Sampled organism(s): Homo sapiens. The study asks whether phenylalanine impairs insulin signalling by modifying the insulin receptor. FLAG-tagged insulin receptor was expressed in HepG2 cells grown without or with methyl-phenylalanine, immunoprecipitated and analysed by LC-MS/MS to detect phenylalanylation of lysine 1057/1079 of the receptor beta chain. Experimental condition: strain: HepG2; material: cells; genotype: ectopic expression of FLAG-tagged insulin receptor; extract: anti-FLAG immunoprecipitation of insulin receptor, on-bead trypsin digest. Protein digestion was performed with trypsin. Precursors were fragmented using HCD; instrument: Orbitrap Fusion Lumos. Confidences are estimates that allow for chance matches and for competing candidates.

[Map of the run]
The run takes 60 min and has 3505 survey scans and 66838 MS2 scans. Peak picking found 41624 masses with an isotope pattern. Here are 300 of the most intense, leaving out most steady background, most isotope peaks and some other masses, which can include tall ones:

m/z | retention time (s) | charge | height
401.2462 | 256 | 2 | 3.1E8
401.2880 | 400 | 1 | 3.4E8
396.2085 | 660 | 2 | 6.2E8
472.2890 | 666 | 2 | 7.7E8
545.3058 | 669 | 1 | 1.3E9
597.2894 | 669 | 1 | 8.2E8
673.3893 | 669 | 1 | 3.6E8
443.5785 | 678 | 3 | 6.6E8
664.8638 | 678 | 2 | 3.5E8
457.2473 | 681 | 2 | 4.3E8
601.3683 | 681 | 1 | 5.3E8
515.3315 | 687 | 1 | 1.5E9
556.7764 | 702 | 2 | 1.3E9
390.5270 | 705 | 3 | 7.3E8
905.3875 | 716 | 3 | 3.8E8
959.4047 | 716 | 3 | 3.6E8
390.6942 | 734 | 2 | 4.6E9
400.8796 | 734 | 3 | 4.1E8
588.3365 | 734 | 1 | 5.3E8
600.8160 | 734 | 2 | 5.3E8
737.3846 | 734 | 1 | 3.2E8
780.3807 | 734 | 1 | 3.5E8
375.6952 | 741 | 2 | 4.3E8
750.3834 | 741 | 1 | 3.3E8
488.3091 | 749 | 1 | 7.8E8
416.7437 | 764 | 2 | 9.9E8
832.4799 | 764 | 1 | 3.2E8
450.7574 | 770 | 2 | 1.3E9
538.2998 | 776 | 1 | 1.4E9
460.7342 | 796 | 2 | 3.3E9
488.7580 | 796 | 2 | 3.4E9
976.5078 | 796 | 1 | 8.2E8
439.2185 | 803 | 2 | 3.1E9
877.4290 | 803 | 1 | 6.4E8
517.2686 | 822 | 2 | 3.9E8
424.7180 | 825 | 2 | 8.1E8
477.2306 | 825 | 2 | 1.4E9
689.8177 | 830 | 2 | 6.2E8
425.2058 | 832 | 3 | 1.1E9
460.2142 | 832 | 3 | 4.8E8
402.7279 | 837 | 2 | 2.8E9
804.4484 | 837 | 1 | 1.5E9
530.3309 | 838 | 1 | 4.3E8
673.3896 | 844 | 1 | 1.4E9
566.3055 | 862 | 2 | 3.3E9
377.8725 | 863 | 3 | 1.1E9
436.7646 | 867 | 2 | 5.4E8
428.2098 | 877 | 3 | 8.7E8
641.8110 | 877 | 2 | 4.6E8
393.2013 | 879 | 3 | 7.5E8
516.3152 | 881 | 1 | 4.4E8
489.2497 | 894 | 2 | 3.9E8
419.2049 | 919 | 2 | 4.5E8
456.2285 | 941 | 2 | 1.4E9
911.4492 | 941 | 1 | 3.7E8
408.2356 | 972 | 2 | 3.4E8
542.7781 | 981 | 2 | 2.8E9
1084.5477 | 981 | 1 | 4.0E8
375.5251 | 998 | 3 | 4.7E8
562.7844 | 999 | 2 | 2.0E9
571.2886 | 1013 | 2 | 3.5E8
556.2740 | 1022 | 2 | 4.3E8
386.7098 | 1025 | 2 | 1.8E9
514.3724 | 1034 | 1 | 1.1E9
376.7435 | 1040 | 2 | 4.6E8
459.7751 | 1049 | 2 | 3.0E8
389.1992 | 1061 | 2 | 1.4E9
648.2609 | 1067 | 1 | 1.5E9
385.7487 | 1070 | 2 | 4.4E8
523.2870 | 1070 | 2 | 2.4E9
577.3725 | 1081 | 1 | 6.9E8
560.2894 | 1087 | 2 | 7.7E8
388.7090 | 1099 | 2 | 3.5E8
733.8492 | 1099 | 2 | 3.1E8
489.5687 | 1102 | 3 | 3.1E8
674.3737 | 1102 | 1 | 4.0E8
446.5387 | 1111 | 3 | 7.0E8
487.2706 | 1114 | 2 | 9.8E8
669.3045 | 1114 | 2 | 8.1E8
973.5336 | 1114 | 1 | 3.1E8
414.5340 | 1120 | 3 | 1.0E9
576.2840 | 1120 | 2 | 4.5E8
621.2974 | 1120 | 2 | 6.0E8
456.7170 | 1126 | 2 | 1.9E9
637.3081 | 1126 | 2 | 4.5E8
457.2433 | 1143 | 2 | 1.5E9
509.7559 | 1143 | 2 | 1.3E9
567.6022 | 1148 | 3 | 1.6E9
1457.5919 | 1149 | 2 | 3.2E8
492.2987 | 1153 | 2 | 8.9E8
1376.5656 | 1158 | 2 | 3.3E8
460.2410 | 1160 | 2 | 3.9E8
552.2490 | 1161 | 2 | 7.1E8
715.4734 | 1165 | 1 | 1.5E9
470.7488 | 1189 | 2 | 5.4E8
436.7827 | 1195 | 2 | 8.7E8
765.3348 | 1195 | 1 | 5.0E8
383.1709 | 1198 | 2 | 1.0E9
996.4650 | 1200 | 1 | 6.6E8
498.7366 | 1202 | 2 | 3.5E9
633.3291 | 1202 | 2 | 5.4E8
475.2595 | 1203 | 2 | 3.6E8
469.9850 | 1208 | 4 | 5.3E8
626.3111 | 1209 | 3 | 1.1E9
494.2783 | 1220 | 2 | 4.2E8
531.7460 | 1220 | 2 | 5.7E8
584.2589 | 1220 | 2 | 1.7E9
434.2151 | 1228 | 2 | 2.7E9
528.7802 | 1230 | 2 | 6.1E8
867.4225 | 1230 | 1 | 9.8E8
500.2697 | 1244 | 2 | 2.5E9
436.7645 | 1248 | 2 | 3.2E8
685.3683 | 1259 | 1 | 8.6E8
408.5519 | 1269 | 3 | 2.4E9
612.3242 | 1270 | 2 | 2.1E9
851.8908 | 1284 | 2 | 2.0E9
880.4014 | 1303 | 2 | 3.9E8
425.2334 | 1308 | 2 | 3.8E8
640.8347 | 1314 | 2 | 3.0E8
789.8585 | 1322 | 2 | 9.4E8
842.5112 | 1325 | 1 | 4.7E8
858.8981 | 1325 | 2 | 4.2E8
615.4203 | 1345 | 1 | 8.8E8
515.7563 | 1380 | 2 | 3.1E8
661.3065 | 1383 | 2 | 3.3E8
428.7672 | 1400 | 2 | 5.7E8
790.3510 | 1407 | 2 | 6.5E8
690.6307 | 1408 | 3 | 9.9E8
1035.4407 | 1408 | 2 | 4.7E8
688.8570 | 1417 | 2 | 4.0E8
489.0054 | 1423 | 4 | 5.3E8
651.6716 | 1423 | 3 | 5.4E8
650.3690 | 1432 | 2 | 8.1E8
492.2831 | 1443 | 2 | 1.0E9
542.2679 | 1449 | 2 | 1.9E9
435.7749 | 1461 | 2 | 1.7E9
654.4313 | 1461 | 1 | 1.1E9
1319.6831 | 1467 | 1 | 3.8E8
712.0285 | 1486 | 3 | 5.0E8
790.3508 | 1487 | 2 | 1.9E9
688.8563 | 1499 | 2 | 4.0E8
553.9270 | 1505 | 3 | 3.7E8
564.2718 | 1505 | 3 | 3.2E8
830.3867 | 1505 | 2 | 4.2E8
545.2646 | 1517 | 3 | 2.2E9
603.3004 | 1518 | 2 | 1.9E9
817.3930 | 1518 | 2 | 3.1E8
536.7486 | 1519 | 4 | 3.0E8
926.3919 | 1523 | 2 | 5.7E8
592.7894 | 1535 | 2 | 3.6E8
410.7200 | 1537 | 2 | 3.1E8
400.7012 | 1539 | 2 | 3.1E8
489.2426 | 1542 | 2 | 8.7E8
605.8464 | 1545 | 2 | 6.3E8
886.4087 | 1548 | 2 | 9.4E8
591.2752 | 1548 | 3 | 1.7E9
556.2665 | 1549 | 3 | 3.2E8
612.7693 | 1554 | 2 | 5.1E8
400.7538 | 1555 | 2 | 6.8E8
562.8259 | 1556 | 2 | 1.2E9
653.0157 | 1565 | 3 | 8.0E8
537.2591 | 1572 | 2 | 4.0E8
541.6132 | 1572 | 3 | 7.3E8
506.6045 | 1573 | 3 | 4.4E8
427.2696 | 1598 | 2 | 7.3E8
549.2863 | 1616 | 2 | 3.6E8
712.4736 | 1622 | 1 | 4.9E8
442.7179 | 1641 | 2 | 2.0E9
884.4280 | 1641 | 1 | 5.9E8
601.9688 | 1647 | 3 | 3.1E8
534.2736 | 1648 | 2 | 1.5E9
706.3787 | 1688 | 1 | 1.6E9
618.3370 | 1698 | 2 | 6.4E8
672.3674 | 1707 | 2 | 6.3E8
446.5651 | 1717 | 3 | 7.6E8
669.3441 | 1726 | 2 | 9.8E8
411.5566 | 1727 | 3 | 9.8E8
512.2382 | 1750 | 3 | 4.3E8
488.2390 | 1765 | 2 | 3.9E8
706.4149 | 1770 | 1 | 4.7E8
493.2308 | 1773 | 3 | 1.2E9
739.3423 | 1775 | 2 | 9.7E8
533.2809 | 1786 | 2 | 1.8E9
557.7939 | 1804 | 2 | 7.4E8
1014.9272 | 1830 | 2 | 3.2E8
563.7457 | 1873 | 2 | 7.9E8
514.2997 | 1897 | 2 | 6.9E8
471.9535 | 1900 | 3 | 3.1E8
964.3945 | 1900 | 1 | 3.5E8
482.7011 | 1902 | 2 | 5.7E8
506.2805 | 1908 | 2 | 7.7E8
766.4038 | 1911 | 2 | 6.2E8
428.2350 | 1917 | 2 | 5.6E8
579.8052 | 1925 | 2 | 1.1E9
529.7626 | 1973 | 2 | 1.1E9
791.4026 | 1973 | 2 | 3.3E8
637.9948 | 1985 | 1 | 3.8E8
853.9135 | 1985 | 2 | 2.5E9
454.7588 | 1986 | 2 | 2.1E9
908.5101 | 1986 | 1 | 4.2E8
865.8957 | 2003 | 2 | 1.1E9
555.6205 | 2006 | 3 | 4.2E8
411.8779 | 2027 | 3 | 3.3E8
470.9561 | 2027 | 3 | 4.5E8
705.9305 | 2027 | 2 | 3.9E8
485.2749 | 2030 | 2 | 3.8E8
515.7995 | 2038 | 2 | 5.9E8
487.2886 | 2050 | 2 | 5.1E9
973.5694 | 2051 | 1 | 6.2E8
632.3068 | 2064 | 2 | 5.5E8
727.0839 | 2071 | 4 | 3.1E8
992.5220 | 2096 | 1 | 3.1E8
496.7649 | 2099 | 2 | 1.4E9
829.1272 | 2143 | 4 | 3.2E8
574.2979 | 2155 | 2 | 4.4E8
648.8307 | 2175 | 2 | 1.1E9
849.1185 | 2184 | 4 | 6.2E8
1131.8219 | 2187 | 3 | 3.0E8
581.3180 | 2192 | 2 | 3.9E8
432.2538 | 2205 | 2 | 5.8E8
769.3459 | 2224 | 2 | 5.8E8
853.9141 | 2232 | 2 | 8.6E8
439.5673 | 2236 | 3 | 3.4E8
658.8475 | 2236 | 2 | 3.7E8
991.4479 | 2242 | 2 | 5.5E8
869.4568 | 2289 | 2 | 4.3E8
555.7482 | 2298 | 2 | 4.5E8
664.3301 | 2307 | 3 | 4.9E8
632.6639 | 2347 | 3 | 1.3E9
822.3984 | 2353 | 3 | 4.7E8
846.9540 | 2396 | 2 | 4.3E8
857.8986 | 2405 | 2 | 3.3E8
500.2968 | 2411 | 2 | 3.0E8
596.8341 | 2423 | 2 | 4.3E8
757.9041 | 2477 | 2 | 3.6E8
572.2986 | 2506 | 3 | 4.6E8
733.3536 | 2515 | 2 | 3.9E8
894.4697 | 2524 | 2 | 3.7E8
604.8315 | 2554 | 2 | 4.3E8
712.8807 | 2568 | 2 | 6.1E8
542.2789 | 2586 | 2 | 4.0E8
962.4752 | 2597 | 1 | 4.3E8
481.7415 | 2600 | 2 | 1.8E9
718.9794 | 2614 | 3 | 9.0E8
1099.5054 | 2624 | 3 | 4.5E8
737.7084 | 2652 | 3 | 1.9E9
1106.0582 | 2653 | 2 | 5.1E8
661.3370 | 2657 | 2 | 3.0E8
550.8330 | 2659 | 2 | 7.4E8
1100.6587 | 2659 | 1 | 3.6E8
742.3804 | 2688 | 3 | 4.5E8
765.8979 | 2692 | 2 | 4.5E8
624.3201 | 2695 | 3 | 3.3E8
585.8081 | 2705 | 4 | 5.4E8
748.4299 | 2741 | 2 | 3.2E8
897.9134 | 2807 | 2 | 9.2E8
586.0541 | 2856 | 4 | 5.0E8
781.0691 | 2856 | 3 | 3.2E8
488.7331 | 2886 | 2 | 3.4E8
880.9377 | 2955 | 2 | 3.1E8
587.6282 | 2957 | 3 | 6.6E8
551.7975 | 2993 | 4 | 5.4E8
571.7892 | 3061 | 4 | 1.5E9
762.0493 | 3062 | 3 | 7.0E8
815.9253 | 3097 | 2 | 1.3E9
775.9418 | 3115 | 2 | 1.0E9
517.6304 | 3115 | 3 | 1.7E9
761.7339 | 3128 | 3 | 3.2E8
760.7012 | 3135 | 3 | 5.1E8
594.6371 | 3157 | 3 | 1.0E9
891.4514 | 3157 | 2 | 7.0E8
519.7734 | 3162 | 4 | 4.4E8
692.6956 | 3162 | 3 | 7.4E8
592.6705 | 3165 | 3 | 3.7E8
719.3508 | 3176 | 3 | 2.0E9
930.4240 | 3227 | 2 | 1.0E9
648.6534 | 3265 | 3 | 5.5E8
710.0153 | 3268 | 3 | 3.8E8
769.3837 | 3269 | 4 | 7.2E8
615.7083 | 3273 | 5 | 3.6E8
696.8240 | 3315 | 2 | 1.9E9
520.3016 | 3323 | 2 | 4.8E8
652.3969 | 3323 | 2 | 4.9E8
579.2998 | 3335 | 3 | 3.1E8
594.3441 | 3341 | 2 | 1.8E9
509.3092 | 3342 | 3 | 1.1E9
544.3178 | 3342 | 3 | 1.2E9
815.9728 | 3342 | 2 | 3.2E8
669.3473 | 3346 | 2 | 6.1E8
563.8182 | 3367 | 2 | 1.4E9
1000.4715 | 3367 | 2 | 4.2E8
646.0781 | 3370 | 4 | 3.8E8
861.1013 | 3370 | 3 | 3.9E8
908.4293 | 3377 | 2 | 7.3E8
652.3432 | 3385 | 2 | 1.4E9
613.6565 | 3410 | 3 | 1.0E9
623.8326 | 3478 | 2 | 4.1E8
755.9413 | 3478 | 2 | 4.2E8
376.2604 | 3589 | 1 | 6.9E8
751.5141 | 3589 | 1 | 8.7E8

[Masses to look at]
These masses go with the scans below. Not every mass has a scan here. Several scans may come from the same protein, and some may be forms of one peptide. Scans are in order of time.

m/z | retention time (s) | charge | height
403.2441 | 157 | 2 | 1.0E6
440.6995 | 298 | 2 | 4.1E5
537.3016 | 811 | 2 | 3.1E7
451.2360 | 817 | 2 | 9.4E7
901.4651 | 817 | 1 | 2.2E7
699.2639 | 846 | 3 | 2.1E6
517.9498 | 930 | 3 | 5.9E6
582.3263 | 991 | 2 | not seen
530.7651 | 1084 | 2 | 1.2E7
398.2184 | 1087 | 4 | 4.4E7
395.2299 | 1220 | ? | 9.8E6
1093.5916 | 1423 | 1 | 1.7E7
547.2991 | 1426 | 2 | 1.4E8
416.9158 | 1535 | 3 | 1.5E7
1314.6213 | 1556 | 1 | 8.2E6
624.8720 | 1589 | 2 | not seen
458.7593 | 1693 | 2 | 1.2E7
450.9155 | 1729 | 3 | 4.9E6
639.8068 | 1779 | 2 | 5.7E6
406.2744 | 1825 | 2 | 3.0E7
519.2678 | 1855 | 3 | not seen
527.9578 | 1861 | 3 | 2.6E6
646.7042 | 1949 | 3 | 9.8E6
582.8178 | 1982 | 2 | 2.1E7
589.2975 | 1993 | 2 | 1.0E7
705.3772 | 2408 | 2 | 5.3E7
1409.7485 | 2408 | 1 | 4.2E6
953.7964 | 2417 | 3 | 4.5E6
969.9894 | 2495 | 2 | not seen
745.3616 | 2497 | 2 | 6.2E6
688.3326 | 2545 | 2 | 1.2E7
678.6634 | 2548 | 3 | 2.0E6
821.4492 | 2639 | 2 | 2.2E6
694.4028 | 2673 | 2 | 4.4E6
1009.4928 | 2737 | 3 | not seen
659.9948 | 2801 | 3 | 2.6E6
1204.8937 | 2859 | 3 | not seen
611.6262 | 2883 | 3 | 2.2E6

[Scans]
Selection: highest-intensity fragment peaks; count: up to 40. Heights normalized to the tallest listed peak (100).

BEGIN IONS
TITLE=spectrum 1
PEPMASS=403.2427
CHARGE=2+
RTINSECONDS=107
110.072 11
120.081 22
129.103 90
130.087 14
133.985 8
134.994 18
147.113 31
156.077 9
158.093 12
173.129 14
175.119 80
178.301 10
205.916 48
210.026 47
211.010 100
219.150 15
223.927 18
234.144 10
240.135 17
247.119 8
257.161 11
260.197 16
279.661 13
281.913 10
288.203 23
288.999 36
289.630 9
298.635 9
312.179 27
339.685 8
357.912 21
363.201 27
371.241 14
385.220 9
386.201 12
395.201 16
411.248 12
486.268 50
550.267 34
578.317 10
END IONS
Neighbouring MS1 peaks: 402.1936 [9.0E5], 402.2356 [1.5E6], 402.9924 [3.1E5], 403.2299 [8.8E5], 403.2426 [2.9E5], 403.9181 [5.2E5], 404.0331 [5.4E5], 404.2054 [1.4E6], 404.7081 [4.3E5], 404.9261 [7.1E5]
Peptide matches:
  KVSSLSGK	90%
Marked peaks:
* 147.113 = y1
* 578.317 = y6
* 129.103 = y1-H2O
* 130.087 = y1-NH3

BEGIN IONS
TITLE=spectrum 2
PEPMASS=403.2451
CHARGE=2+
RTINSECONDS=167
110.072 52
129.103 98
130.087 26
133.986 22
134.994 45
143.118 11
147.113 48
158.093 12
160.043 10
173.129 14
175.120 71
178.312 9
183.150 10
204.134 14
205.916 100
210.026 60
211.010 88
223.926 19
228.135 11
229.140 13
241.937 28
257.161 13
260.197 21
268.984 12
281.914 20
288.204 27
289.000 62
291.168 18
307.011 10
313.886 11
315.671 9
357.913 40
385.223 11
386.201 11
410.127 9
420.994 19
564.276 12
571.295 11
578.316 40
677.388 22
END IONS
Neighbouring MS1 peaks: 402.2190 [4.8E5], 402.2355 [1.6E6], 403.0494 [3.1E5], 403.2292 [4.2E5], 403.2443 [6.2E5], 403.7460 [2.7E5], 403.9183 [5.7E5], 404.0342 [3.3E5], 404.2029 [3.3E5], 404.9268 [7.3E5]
Peptide matches:
  KVSSLSGK	90%
Marked peaks:
* 147.113 = y1
* 204.134 = y2
* 291.168 = y3
* 578.316 = y6
* 677.388 = y7
* 129.103 = y1-H2O
* 130.087 = y1-NH3

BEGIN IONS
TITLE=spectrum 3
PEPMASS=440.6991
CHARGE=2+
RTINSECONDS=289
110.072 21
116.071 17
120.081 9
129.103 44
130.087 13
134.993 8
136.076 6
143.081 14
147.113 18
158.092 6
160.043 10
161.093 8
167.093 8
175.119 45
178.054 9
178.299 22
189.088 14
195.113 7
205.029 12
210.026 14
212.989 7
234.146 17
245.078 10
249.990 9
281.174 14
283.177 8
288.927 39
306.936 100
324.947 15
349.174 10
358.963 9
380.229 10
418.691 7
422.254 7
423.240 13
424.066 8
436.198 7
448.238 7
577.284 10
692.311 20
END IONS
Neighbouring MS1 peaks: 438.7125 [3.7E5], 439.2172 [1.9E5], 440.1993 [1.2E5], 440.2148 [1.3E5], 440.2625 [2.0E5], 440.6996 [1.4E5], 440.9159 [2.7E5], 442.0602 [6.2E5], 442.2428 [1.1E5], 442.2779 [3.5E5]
Peptide matches:
  STDEVDSK	99%
Marked peaks:
* 147.113 = y1
* 234.146 = y2
* 349.174 = y3
* 448.238 = y4
* 577.284 = y5
* 692.311 = y6
* 189.088 = b2
* 129.103 = y1-H2O
* 130.087 = y1-NH3
* 161.093 = a2

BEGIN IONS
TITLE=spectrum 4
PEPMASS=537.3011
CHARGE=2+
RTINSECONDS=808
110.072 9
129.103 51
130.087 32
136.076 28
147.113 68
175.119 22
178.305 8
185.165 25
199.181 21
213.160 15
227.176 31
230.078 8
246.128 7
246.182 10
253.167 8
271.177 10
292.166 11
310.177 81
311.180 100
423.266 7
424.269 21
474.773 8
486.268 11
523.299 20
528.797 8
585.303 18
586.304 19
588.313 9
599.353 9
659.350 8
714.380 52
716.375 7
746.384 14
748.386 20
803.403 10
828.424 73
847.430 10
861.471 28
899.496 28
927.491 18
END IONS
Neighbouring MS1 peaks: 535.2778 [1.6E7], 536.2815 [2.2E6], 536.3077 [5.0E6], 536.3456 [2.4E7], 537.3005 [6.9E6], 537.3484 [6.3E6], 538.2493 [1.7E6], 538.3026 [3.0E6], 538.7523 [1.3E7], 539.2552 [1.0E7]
Peptide matches:
  LRSEIDNVK	90%
Marked peaks:
* 147.113 = y1
* 246.182 = y2
* 486.268 = b4
* 599.353 = b5
* 714.380 = b6
* 828.424 = b7
* 927.491 = b8
* 129.103 = y1-H2O
* 130.087 = y1-NH3
* 253.167 = b2-NH3
* 899.496 = a8

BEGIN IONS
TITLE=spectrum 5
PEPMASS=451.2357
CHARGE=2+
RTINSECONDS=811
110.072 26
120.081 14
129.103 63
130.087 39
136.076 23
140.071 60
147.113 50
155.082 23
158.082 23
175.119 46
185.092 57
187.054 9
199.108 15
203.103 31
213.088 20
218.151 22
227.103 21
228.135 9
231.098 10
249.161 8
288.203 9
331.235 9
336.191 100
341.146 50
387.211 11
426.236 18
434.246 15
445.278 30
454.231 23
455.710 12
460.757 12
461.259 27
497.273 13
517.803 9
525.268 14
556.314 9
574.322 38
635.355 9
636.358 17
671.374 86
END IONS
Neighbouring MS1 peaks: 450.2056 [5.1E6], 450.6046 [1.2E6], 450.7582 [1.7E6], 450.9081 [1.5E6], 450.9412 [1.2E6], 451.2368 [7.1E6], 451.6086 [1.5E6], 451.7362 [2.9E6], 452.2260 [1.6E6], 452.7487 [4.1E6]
Peptide matches:
  ETPENLAK	99%
Marked peaks:
* 147.113 = y1
* 218.151 = y2
* 331.235 = y3
* 445.278 = y4
* 574.322 = y5
* 671.374 = y6
* 336.191 = y6(2+)
* 231.098 = b2
* 129.103 = y1-H2O
* 130.087 = y1-NH3
* 556.314 = y5-H2O
* 213.088 = b2-H2O
* 203.103 = a2
* 199.108 = int TP
* 227.103 = int PE
* 228.135 = int NL
* 341.146 = int PEN
* 454.231 = int PENL
* 525.268 = int PENLA

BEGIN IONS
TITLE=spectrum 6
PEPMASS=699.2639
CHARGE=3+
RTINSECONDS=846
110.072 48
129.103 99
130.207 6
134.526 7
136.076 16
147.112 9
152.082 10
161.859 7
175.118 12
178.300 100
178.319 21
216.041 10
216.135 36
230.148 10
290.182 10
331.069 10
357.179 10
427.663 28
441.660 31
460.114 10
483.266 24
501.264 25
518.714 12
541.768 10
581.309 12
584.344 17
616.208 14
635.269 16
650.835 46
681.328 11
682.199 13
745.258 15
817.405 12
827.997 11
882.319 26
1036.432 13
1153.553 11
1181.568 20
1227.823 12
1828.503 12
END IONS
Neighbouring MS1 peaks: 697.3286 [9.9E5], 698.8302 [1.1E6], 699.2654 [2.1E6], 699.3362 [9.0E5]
Peptide matches: no peptide assigned

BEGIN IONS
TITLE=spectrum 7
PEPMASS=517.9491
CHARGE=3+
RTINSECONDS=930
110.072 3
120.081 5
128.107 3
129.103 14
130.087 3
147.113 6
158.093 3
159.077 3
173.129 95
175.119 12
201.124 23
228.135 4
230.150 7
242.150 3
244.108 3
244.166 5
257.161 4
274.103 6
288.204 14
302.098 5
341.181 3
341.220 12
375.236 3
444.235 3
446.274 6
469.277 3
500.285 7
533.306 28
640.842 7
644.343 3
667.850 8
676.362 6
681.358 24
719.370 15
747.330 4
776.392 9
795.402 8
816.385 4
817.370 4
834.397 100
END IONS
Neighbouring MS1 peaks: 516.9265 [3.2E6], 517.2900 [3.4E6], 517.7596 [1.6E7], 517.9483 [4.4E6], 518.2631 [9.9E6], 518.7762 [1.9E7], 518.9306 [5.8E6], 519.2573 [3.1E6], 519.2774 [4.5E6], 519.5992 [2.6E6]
Peptide matches:
  SLAPSIHGHDYVKK	60%
Marked peaks:
* 147.113 = y1
* 640.842 = y11(2+)
* 676.362 = y12(2+)
* 201.124 = b2
* 129.103 = y1-H2O
* 130.087 = y1-NH3
* 667.850 = y12-NH3(2+)
* 173.129 = a2
* 244.166 = a3
* 110.072 = H immonium
Likely also present: AGLNPDQPPK [z=2] - b3 242.150, y3 341.220, y4 469.277, y6 681.358, y7 795.402

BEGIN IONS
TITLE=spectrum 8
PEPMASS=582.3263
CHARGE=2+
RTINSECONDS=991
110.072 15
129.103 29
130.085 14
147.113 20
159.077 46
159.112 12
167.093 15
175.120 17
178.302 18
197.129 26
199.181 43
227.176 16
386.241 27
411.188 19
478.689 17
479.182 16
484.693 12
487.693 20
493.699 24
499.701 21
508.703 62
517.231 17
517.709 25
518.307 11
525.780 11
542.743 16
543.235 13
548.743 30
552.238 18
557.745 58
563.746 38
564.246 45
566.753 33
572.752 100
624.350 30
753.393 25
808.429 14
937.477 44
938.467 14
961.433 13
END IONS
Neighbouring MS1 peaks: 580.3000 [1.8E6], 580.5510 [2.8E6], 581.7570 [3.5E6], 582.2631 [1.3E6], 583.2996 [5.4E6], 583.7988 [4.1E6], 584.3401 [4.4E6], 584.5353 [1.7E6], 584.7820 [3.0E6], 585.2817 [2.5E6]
Peptide matches:
  LLEVEH[Carbamidomethyl]PAAK	45%
  LLEVE[Carbamidomethyl]HPAAK	25%
Too few site-determining ions to place the modification firmly.
Marked peaks, assuming the first:
* 147.113 = y1
* 386.241 = y4
* 808.429 = y7
* 937.477 = y8
* 525.780 = y9(2+)
* 227.176 = b2
* 129.103 = y1-H2O
* 130.085 = y1-NH3
* 199.181 = a2
* 110.072 = H immonium

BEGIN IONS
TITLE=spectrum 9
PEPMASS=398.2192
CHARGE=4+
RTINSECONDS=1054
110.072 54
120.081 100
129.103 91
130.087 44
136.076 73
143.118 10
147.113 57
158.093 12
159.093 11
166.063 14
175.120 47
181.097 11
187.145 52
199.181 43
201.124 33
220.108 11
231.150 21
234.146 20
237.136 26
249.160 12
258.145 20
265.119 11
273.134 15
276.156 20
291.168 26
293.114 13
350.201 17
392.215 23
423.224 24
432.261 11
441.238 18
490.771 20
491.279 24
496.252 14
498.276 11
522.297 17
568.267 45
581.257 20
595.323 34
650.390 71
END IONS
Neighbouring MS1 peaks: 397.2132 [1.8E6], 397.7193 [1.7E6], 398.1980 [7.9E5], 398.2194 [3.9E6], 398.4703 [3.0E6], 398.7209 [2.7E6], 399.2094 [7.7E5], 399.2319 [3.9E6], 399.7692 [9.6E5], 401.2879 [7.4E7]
Peptide matches:
  QLRDLHTLDSHVR	60%
  TVTVHLYRETDKK	5%
More than one peptide fits the precursor and some of the fragments.
Marked peaks, assuming the first:
* 175.120 = y1
* 498.276 = y4
* 158.093 = y1-NH3
* 496.252 = b4-NH3
* 110.072 = H immonium

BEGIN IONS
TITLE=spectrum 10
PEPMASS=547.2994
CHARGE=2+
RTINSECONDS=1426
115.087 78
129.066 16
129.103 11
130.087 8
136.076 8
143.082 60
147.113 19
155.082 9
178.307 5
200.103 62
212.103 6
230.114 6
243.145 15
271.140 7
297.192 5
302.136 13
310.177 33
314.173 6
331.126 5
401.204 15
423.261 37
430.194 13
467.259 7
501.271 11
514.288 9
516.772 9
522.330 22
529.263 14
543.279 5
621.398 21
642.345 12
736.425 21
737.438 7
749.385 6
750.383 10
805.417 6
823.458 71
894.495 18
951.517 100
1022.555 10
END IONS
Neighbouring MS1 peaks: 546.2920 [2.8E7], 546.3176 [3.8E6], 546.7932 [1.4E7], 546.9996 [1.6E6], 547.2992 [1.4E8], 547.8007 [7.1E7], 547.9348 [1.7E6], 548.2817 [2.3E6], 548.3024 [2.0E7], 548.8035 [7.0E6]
Peptide matches:
  AAGASDVVLYK	99%
Marked peaks:
* 147.113 = y1
* 310.177 = y2
* 423.261 = y3
* 522.330 = y4
* 621.398 = y5
* 736.425 = y6
* 823.458 = y7
* 894.495 = y8
* 951.517 = y9
* 1022.555 = y10
* 143.082 = b2
* 200.103 = b3
* 271.140 = b4
* 129.103 = y1-H2O
* 130.087 = y1-NH3
* 467.259 = y9-H2O(2+)
* 115.087 = a2
* 243.145 = a4
* 129.066 = int AG
* 302.136 = int SDV
* 314.173 = int DVV
* 331.126 = int GASD
* 401.204 = int SDVV
* 136.076 = Y immonium

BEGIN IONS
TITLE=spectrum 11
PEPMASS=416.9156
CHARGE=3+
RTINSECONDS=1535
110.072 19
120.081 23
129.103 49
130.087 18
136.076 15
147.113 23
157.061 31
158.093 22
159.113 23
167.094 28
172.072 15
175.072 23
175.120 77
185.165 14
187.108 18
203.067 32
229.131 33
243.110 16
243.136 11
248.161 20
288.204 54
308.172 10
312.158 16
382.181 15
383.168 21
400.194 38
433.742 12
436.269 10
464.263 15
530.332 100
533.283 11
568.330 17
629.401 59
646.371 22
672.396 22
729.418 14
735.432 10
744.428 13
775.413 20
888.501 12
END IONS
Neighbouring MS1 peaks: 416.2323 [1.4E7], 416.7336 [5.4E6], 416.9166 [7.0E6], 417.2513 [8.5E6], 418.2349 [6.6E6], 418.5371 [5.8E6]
Peptide matches:
  LGVLHPD[Carbamidomethyl]VITK	20%
  LGVLH[Carbamidomethyl]PDVITK	15%
Too few site-determining ions to place the modification firmly.
Marked peaks, assuming the first:
* 147.113 = y1
* 248.161 = y2
* 729.418 = y6
* 433.742 = y7(2+)
* 568.330 = y10(2+)
* 888.501 = b8
* 129.103 = y1-H2O
* 130.087 = y1-NH3
* 308.172 = y5-NH3(2+)
* 110.072 = H immonium

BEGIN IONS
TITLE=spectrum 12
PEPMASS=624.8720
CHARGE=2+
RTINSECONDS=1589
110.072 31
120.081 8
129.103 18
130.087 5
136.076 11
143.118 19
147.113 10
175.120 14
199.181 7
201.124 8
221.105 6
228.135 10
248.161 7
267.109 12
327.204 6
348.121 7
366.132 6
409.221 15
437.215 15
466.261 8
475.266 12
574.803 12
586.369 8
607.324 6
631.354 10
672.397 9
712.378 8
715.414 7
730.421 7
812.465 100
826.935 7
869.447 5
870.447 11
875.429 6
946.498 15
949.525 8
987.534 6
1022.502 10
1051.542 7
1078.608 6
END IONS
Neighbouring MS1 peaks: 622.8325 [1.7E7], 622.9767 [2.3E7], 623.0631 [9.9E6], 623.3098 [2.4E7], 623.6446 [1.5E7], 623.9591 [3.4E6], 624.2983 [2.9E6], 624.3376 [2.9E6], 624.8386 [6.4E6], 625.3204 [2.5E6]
Peptide matches:
  [Carbamidomethyl]-LGVLHPDVITK	70%
Marked peaks:
* 147.113 = y1
* 248.161 = y2
* 672.397 = y6
* 228.135 = b2
* 327.204 = b3
* 129.103 = y1-H2O
* 130.087 = y1-NH3
* 143.118 = a1
* 110.072 = H immonium

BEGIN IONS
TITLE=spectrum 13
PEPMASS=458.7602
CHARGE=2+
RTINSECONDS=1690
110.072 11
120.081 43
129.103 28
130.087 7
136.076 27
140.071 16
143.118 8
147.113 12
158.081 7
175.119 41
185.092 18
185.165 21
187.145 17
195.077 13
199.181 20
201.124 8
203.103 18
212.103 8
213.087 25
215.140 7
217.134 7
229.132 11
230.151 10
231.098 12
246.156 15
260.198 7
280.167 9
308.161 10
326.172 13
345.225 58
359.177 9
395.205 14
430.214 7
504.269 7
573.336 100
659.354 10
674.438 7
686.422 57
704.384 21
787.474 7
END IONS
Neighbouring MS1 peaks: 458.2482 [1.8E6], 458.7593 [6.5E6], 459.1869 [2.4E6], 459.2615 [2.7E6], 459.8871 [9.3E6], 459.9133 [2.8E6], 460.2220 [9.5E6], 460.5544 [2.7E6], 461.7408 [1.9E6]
Peptide matches:
  ETLIDVAR	95%
Marked peaks:
* 175.119 = y1
* 246.156 = y2
* 345.225 = y3
* 573.336 = y5
* 686.422 = y6
* 787.474 = y7
* 231.098 = b2
* 229.132 = y2-NH3
* 213.087 = b2-H2O
* 326.172 = b3-H2O
* 203.103 = a2
* 187.145 = int TL-CO
* 215.140 = int TL

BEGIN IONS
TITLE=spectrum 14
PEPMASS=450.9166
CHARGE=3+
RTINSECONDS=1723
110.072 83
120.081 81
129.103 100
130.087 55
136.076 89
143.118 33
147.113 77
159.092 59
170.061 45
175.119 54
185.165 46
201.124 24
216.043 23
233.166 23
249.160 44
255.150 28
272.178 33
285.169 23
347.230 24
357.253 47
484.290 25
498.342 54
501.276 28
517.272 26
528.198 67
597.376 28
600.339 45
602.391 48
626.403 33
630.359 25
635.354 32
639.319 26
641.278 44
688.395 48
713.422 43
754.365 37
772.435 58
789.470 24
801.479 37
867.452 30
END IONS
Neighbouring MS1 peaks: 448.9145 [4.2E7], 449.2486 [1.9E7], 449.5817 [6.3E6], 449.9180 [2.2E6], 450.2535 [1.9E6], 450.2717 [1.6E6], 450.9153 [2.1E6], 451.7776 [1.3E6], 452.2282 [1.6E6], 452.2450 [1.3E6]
Peptide matches:
  RQY[Phospho]LLLHSLK	99%
Marked peaks:
* 147.113 = y1
* 347.230 = y3
* 484.290 = y4
* 597.376 = y5
* 285.169 = b2
* 528.198 = b3
* 641.278 = b4
* 754.365 = b5
* 867.452 = b6
* 129.103 = y1-H2O
* 130.087 = y1-NH3
* 110.072 = H immonium
* 136.076 = Y immonium
* 216.043 = Y(ph) immonium

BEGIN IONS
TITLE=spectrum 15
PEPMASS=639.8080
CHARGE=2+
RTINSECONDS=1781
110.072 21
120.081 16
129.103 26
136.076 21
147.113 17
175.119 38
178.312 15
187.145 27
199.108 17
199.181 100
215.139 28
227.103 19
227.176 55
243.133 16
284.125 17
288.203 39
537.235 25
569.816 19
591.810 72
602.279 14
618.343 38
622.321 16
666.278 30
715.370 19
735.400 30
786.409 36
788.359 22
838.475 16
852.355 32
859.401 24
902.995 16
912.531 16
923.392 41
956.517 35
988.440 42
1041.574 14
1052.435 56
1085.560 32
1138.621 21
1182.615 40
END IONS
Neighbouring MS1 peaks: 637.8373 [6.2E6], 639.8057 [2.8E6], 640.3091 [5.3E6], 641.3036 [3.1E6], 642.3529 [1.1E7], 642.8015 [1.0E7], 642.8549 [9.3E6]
Peptide matches:
  ILEAWEM[Oxidation]NEK	99%
Marked peaks:
* 147.113 = y1
* 537.235 = y4
* 666.278 = y5
* 852.355 = y6
* 923.392 = y7
* 1052.435 = y8
* 227.176 = b2
* 129.103 = y1-H2O
* 602.279 = y5-CH4SO
* 788.359 = y6-CH4SO
* 988.440 = y8-CH4SO
* 199.181 = a2

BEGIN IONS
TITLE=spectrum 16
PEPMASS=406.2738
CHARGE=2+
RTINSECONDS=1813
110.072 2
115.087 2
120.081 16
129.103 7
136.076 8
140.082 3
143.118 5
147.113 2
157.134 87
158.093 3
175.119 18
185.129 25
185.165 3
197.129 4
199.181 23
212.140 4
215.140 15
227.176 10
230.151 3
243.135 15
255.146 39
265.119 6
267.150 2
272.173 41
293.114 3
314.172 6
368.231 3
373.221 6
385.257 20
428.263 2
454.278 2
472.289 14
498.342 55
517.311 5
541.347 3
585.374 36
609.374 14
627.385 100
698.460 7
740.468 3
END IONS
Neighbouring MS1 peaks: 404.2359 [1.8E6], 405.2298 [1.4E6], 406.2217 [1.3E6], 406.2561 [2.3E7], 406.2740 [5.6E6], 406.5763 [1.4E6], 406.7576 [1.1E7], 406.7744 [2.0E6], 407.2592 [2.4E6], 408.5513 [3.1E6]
Peptide matches:
  LLLVTPR	65%
  LIISLPR	15%
  LLLSLPR	15%
Marked peaks, assuming the first:
* 175.119 = y1
* 272.173 = y2
* 373.221 = y3
* 472.289 = y4
* 585.374 = y5
* 698.460 = y6
* 227.176 = b2
* 158.093 = y1-NH3
* 255.146 = y2-NH3
* 454.278 = y4-H2O
* 199.181 = a2

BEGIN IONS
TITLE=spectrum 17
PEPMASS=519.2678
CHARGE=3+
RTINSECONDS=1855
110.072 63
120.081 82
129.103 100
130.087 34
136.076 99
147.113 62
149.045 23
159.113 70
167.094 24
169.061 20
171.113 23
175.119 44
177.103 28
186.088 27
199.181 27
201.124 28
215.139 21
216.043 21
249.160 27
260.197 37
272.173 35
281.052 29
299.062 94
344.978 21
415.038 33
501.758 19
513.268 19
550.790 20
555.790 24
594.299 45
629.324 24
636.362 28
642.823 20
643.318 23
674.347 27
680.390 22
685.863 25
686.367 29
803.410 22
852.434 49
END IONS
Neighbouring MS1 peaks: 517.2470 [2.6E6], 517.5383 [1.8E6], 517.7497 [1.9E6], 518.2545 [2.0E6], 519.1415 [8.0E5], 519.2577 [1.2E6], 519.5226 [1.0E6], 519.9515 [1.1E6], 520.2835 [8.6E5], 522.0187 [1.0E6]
Peptide matches:
  QADLYISEGLH[Carbamidomethyl]PR	35%
Marked peaks:
* 175.119 = y1
* 272.173 = y2
* 636.362 = y5
* 852.434 = y7
* 642.823 = b11(2+)
* 555.790 = y9-H2O(2+)
* 513.268 = prec-H2O(3+)
* 110.072 = H immonium
* 136.076 = Y immonium

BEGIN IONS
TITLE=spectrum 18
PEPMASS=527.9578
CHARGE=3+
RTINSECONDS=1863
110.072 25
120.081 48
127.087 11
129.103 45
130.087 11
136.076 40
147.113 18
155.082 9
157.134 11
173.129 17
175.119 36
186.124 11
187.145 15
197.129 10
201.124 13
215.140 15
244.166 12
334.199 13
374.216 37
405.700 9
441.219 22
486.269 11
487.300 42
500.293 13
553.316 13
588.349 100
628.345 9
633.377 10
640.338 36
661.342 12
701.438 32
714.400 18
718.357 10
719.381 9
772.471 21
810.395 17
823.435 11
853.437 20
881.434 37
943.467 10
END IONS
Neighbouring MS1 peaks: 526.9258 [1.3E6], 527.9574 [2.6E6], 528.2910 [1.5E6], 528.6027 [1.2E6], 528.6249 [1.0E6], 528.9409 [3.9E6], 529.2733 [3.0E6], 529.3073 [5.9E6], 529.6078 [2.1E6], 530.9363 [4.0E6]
Peptide matches:
  GPLREPC[Carbamidomethyl]ALTLAQR	99%
Marked peaks:
* 175.119 = y1
* 374.216 = y3
* 487.300 = y4
* 588.349 = y5
* 701.438 = y6
* 772.471 = y7
* 714.400 = y12(2+)
* 155.082 = b2
* 553.316 = b5
* 810.395 = b7
* 405.700 = b7(2+)
* 881.434 = b8
* 441.219 = b8(2+)
* 127.087 = a2
* 853.437 = a8
* 187.145 = int LT-CO
* 197.129 = int LT-H2O
* 215.140 = int LT

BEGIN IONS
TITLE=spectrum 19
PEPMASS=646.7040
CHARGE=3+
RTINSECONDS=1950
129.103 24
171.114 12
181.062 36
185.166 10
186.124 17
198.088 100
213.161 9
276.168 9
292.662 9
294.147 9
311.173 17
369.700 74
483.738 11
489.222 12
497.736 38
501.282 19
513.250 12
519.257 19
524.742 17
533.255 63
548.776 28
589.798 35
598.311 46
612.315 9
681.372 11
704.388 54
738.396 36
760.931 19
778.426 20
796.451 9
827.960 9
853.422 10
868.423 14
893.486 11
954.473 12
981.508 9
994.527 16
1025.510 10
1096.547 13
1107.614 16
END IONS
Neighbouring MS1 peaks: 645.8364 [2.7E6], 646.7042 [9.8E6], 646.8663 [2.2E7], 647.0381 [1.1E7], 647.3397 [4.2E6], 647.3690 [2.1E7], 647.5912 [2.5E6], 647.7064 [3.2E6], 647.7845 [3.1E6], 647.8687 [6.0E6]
Peptide matches:
  VALVTFNSAAHNKPSLIR	60%
Marked peaks:
* 778.426 = y14(2+)
* 827.960 = y15(2+)
* 171.114 = b2

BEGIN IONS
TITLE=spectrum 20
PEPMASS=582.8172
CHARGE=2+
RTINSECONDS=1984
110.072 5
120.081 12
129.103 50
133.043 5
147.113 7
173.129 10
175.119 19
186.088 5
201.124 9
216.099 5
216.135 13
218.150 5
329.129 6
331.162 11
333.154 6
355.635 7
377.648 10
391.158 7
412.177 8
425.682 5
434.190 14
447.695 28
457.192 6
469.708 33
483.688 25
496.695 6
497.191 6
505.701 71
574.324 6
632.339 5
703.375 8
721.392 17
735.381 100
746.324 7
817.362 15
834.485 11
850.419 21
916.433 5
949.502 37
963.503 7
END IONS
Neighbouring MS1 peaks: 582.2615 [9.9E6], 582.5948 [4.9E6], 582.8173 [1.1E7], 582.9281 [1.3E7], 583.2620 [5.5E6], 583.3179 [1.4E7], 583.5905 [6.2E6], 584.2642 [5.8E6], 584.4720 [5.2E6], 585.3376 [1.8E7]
Peptide matches:
  SKDIFDQLAK	99%
Marked peaks:
* 147.113 = y1
* 218.150 = y2
* 574.324 = y5
* 721.392 = y6
* 949.502 = y8
* 216.135 = b2
* 331.162 = b3
* 129.103 = y1-H2O
* 201.124 = y2-NH3
* 703.375 = y6-H2O
* 120.081 = F immonium

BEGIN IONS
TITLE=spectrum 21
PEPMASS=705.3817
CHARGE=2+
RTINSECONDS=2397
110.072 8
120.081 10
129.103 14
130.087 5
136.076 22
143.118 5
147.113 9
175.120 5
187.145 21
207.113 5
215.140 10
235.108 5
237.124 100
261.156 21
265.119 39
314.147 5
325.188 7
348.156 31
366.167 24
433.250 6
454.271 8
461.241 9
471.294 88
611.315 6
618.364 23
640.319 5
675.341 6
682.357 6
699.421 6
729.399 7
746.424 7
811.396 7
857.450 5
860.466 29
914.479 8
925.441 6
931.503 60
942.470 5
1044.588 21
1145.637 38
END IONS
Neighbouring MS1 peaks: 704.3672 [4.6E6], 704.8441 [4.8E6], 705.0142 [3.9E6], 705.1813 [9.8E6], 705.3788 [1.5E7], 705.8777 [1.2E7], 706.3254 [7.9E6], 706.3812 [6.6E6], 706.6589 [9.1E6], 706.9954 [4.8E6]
Peptide matches:
  TYTIANQFPLNK	90%
Marked peaks:
* 147.113 = y1
* 261.156 = y2
* 471.294 = y4
* 618.364 = y5
* 746.424 = y6
* 860.466 = y7
* 931.503 = y8
* 1044.588 = y9
* 1145.637 = y10
* 265.119 = b2
* 366.167 = b3
* 129.103 = y1-H2O
* 130.087 = y1-NH3
* 454.271 = y4-NH3
* 729.399 = y6-NH3
* 914.479 = y8-NH3
* 348.156 = b3-H2O
* 461.241 = b4-H2O
* 237.124 = a2
* 187.145 = int TI-CO
* 215.140 = int TI
* 314.147 = int ANQ
* 325.188 = int PLN
* 120.081 = F immonium
* 136.076 = Y immonium

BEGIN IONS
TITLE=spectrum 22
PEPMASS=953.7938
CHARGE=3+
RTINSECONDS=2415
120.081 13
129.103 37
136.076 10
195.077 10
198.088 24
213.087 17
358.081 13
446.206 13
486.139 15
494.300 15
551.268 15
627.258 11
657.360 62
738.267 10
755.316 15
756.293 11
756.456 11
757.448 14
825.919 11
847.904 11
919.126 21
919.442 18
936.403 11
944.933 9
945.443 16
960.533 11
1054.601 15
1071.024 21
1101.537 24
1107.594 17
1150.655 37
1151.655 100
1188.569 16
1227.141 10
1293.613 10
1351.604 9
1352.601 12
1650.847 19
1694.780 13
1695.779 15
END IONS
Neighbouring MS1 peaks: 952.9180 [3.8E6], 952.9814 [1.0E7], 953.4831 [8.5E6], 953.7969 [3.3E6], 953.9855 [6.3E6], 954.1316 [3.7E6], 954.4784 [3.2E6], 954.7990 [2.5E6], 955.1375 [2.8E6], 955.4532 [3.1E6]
Peptide matches: no peptide assigned

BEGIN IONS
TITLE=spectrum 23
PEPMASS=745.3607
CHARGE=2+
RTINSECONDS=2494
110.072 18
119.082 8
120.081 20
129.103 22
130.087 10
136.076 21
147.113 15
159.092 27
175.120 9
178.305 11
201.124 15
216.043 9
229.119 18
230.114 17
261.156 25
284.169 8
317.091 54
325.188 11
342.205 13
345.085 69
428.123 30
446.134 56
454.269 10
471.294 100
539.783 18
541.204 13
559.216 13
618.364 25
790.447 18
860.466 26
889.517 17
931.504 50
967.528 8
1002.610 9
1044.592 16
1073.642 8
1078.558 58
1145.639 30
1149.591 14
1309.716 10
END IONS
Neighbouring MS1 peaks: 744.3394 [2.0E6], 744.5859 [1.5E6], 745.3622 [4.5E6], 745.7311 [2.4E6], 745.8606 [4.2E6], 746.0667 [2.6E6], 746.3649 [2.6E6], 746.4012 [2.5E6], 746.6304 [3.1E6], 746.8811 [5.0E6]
Relative to scan 21, this peptide measures about 79.96 Da heavier. Recurring here: that scan's y1, y2, y4, y5, y7, y8, y9 and y10. Moved by the same mass: that scan's b2 to 345.085, b3 to 446.134.
Peptide matches:
  TY[Phospho]TIANQFPLNK	99%
Marked peaks:
* 147.113 = y1
* 261.156 = y2
* 471.294 = y4
* 618.364 = y5
* 860.466 = y7
* 931.504 = y8
* 1044.592 = y9
* 1145.639 = y10
* 345.085 = b2
* 446.134 = b3
* 559.216 = b4
* 129.103 = y1-H2O
* 130.087 = y1-NH3
* 454.269 = y4-NH3
* 428.123 = b3-H2O
* 541.204 = b4-H2O
* 317.091 = a2
* 325.188 = int PLN
* 120.081 = F immonium
* 136.076 = Y immonium
* 216.043 = Y(ph) immonium

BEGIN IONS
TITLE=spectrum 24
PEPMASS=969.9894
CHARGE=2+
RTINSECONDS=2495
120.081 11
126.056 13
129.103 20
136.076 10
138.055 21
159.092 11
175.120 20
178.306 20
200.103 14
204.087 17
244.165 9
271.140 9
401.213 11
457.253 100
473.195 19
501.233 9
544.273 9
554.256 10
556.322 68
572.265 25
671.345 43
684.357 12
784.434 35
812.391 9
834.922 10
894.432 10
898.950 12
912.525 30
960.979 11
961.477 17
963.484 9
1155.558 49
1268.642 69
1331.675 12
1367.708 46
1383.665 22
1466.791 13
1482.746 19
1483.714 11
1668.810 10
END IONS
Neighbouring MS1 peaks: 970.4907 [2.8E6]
Against scan 10, this peptide measures about 845.38 Da heavier. Shared peaks include scan 10's b3 and b4. Moved by the same mass: scan 10's y4 to 1367.708 (y11 here), y5 to 1466.791 (y12 here), y7 to 1668.810 (y14 here).
Peptide matches:
  AAGASDVVLY[Phospho]KIDVPANR	99%
Marked peaks:
* 175.120 = y1
* 457.253 = y4
* 556.322 = y5
* 912.525 = y8
* 1367.708 = y11
* 684.357 = y11(2+)
* 1466.791 = y12
* 1668.810 = y14
* 834.922 = y14(2+)
* 898.950 = y16(2+)
* 200.103 = b3
* 271.140 = b4
* 473.195 = b6
* 572.265 = b7
* 671.345 = b8
* 784.434 = b9
* 1155.558 = b11
* 1268.642 = b12
* 1383.665 = b13
* 1482.746 = b14
* 554.256 = b7-H2O
* 544.273 = a7
* 960.979 = prec-H2O(2+)
* 961.477 = prec-NH3(2+)
* 136.076 = Y immonium

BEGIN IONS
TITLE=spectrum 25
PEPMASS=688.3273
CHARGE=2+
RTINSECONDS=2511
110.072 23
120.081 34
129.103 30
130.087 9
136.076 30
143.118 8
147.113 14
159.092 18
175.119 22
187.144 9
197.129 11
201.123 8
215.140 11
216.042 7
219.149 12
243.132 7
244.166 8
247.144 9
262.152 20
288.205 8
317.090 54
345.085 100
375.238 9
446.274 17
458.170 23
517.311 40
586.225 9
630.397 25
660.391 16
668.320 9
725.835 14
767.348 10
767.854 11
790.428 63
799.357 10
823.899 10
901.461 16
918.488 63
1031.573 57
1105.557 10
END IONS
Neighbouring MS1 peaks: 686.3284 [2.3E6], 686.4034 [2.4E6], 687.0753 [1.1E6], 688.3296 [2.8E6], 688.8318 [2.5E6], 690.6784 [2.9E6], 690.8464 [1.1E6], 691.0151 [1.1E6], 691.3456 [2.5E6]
Peptide matches:
  TY[Phospho]IQC[Carbamidomethyl]IAAISR	99%
Marked peaks:
* 175.119 = y1
* 262.152 = y2
* 375.238 = y3
* 446.274 = y4
* 517.311 = y5
* 630.397 = y6
* 790.428 = y7
* 918.488 = y8
* 1031.573 = y9
* 345.085 = b2
* 458.170 = b3
* 586.225 = b4
* 901.461 = y8-NH3
* 317.090 = a2
* 201.123 = int IS
* 136.076 = Y immonium
* 216.042 = Y(ph) immonium

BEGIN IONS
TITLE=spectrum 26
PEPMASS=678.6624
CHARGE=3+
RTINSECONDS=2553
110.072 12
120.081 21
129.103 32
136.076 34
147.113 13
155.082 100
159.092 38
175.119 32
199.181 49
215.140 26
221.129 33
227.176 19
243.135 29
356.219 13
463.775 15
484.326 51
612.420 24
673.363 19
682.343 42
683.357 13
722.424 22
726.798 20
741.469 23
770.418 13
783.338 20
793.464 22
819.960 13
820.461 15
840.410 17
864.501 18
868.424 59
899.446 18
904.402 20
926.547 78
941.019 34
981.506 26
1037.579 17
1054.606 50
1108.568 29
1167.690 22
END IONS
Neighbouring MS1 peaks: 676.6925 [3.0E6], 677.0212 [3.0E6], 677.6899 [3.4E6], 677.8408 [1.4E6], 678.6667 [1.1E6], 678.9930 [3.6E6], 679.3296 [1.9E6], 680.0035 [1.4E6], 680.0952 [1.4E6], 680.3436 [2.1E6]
Peptide matches:
  LIEIISDC[Carbamidomethyl]NWEEDRNK	90%
Marked peaks:
* 147.113 = y1
* 726.798 = y11(2+)
* 783.338 = y12(2+)
* 904.402 = y14(2+)
* 227.176 = b2
* 356.219 = b3
* 129.103 = y1-H2O
* 199.181 = a2
* 159.092 = W immonium

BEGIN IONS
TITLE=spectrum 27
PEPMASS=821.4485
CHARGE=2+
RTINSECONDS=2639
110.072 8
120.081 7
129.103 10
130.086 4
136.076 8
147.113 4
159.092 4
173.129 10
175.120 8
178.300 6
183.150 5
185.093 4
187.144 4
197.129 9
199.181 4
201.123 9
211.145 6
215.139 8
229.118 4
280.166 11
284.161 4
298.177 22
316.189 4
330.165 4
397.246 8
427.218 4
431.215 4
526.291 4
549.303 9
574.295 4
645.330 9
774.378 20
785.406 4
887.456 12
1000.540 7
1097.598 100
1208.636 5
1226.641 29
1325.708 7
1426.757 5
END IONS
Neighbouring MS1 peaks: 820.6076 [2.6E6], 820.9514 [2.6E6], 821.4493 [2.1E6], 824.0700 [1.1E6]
Peptide matches: unidentified

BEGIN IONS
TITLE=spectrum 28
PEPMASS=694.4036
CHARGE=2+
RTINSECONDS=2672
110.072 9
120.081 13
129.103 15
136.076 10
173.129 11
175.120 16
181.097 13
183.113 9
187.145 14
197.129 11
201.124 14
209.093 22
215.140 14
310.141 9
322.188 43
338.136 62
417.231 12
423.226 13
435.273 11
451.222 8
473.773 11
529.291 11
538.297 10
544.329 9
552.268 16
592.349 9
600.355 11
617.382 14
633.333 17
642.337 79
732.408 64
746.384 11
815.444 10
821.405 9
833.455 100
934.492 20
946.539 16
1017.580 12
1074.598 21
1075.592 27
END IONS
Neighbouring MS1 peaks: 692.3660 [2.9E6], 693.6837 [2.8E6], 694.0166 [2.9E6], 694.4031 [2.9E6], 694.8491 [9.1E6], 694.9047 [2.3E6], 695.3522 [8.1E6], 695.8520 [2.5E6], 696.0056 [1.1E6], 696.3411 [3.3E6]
Peptide matches:
  VTLGPTQVFLANK	90%
Marked peaks:
* 592.349 = y5
* 1017.580 = y9
* 1074.598 = y10
* 201.124 = b2
* 129.103 = y1-H2O
* 529.291 = y10-NH3(2+)
* 183.113 = b2-H2O
* 173.129 = a2
* 120.081 = F immonium

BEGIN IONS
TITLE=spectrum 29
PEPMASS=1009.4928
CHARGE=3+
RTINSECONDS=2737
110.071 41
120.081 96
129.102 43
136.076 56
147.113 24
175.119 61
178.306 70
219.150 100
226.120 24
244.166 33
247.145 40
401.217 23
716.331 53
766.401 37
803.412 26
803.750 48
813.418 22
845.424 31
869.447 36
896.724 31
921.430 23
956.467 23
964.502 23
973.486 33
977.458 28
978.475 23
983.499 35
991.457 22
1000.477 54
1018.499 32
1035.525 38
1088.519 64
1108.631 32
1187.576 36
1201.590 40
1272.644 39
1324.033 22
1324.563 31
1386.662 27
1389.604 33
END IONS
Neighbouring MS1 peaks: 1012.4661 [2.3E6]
Peptide matches: none found

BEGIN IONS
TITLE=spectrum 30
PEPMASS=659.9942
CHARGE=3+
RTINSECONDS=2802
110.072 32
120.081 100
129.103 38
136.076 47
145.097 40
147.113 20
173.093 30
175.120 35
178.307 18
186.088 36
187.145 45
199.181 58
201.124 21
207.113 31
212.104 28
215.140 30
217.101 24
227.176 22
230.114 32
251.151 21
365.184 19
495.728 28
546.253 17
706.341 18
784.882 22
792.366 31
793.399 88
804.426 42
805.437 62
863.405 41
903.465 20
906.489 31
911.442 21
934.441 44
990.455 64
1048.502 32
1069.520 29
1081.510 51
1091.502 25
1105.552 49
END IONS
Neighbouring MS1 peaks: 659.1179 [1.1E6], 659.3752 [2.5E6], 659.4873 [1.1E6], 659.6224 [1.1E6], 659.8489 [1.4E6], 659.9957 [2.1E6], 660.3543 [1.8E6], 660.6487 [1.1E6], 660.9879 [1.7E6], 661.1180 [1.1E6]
Peptide matches:
  TAGYPNVNIHNFTTSWR	85%
Marked peaks:
* 175.120 = y1
* 911.442 = y7
* 1048.502 = y8
* 793.399 = y13(2+)
* 173.093 = b2
* 230.114 = b3
* 784.882 = y13-NH3(2+)
* 212.104 = b3-H2O
* 706.341 = b13-H2O(2+)
* 145.097 = a2
* 110.072 = H immonium
* 120.081 = F immonium
* 136.076 = Y immonium

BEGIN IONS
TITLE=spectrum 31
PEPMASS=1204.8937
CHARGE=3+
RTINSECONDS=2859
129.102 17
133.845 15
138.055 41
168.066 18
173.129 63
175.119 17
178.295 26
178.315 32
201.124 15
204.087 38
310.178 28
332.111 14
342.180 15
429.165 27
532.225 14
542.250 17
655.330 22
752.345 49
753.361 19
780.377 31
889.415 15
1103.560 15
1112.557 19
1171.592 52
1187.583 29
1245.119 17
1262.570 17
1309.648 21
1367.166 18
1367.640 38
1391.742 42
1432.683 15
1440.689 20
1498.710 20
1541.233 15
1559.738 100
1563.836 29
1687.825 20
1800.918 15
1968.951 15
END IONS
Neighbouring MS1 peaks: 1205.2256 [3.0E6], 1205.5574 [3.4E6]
Peptide matches:
  SIDDTSNFDEFPESDILKPTVATSNHPETDYK	90%
Marked peaks:
* 310.178 = y2
* 752.345 = y6
* 889.415 = y7
* 1262.570 = y11
* 1559.738 = y14
* 780.377 = y14(2+)
* 1687.825 = y15
* 1800.918 = y16
* 1171.592 = y21(2+)
* 1245.119 = y22(2+)
* 1309.648 = y23(2+)
* 1367.166 = y24(2+)
* 1440.689 = y25(2+)
* 1541.233 = y27(2+)
* 201.124 = b2
* 532.225 = b5
* 129.102 = y1-H2O
* 173.129 = a2
* 332.111 = int DDT
* 429.165 = int PESD
* 542.250 = int PESDI
* 655.330 = int PESDIL

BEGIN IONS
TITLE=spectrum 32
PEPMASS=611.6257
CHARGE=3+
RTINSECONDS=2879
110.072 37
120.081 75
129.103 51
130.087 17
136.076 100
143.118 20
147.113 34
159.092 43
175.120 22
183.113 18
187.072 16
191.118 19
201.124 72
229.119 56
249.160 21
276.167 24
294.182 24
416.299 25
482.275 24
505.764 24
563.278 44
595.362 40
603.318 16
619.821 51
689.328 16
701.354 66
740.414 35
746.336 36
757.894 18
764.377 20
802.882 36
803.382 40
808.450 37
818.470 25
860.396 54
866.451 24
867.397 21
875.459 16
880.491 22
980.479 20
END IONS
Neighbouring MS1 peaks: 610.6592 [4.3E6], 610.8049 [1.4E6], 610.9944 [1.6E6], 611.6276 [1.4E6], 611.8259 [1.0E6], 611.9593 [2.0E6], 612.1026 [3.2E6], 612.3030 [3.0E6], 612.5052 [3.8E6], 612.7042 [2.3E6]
Peptide matches:
  IDIDY[Phospho]QKLHDAFFK	90%
Marked peaks:
* 147.113 = y1
* 294.182 = y2
* 764.377 = y6
* 746.336 = y11(2+)
* 802.882 = y12(2+)
* 860.396 = y13(2+)
* 229.119 = b2
* 129.103 = y1-H2O
* 130.087 = y1-NH3
* 201.124 = a2
* 187.072 = int DA
* 110.072 = H immonium
* 120.081 = F immonium
* 136.076 = Y immonium
* 803.382 = y12(2+) M+1

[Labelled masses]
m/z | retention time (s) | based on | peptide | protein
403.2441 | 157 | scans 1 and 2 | KVSSLSGK | MGA
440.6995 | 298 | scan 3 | STDEVDSK | SPTBN1
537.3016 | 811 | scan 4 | LRSEIDNVK | KRT1 (or a close relative), a contaminant
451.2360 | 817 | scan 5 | ETPENLAK | FARSB
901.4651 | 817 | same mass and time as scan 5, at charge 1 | ETPENLAK | FARSB
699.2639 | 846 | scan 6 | not assigned | -
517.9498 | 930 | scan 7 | SLAPSIHGHDYVKK (uncertain) | MCM3, if the peptide is right
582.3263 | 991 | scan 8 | LLEVEH[Carbamidomethyl]PAAK (only a guess) | TCP1, if the peptide is right
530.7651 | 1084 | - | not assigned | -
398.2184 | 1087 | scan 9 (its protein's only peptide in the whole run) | QLRDLHTLDSHVR (uncertain) | UBR4, if the peptide is right (rests on one peptide)
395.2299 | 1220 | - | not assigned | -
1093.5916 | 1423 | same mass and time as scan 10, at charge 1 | AAGASDVVLYK | FARSB
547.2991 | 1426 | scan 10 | AAGASDVVLYK | FARSB
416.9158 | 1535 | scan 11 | LGVLHPD[Carbamidomethyl]VITK (only a guess) | FARSB, if the peptide is right
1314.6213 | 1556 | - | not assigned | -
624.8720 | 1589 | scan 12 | [Carbamidomethyl]-LGVLHPDVITK (uncertain) | FARSB, if the peptide is right
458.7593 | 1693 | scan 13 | ETLIDVAR | CCT6A
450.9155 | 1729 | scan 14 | RQY[Phospho]LLLHSLK | CAND1
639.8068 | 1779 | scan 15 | ILEAWEM[Oxidation]NEK | PPP6R3
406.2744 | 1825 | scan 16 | LLLVTPR (uncertain) | -
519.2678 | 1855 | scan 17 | QADLYISEGLH[Carbamidomethyl]PR (only a guess) | CCT6A (or a close relative), if the peptide is right
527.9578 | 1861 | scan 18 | GPLREPC[Carbamidomethyl]ALTLAQR | OCRL
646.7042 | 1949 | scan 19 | VALVTFNSAAHNKPSLIR (uncertain) | CAND1, if the peptide is right
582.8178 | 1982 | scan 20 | SKDIFDQLAK | MCM3
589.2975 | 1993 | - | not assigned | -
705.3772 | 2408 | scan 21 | TYTIANQFPLNK | FARSB
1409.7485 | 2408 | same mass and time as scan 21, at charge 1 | TYTIANQFPLNK | FARSB
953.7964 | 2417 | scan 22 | not assigned | -
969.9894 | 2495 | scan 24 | AAGASDVVLY[Phospho]KIDVPANR | FARSB
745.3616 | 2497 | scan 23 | TY[Phospho]TIANQFPLNK | FARSB
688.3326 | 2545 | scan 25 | TY[Phospho]IQC[Carbamidomethyl]IAAISR | CAND1
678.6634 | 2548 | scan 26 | LIEIISDC[Carbamidomethyl]NWEEDRNK | MGA
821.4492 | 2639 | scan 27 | not assigned | -
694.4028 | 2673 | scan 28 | VTLGPTQVFLANK | MGA
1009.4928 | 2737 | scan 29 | not assigned | -
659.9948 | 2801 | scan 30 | TAGYPNVNIHNFTTSWR | SPTBN1
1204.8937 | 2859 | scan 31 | SIDDTSNFDEFPESDILKPTVATSNHPETDYK | STK38
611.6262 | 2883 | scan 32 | IDIDY[Phospho]QKLHDAFFK | SF3B2

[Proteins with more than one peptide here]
- Scans 1, 2, 26 and 28: 3 peptides of MAX gene-associated protein (MGA, Q8IWI9). These scans cover residues 1335-1350, 2498-2505 and 2711-2723 of its 3065 residues.
- Scans 3 and 30: 2 peptides of Spectrin beta chain, non-erythrocytic 1 (SPTBN1, Q01082). These scans cover residues 187-203 and 1452-1459 of its 2364 residues.
- Scans 5, 10, 21, 23 and 24: 4 peptides of Phenylalanine--tRNA ligase beta subunit (FARSB, Q9NSD9). These scans cover residues 54-71, 322-329 and 384-395 of its 589 residues. Scans 11 and 12 may belong here too.
- Scans 14 and 25: 2 peptides of Cullin-associated NEDD8-dissociated protein 1 (CAND1, Q86VP6). These scans cover residues 233-243 and 905-914 of its 1230 residues. Scan 19 may belong here too.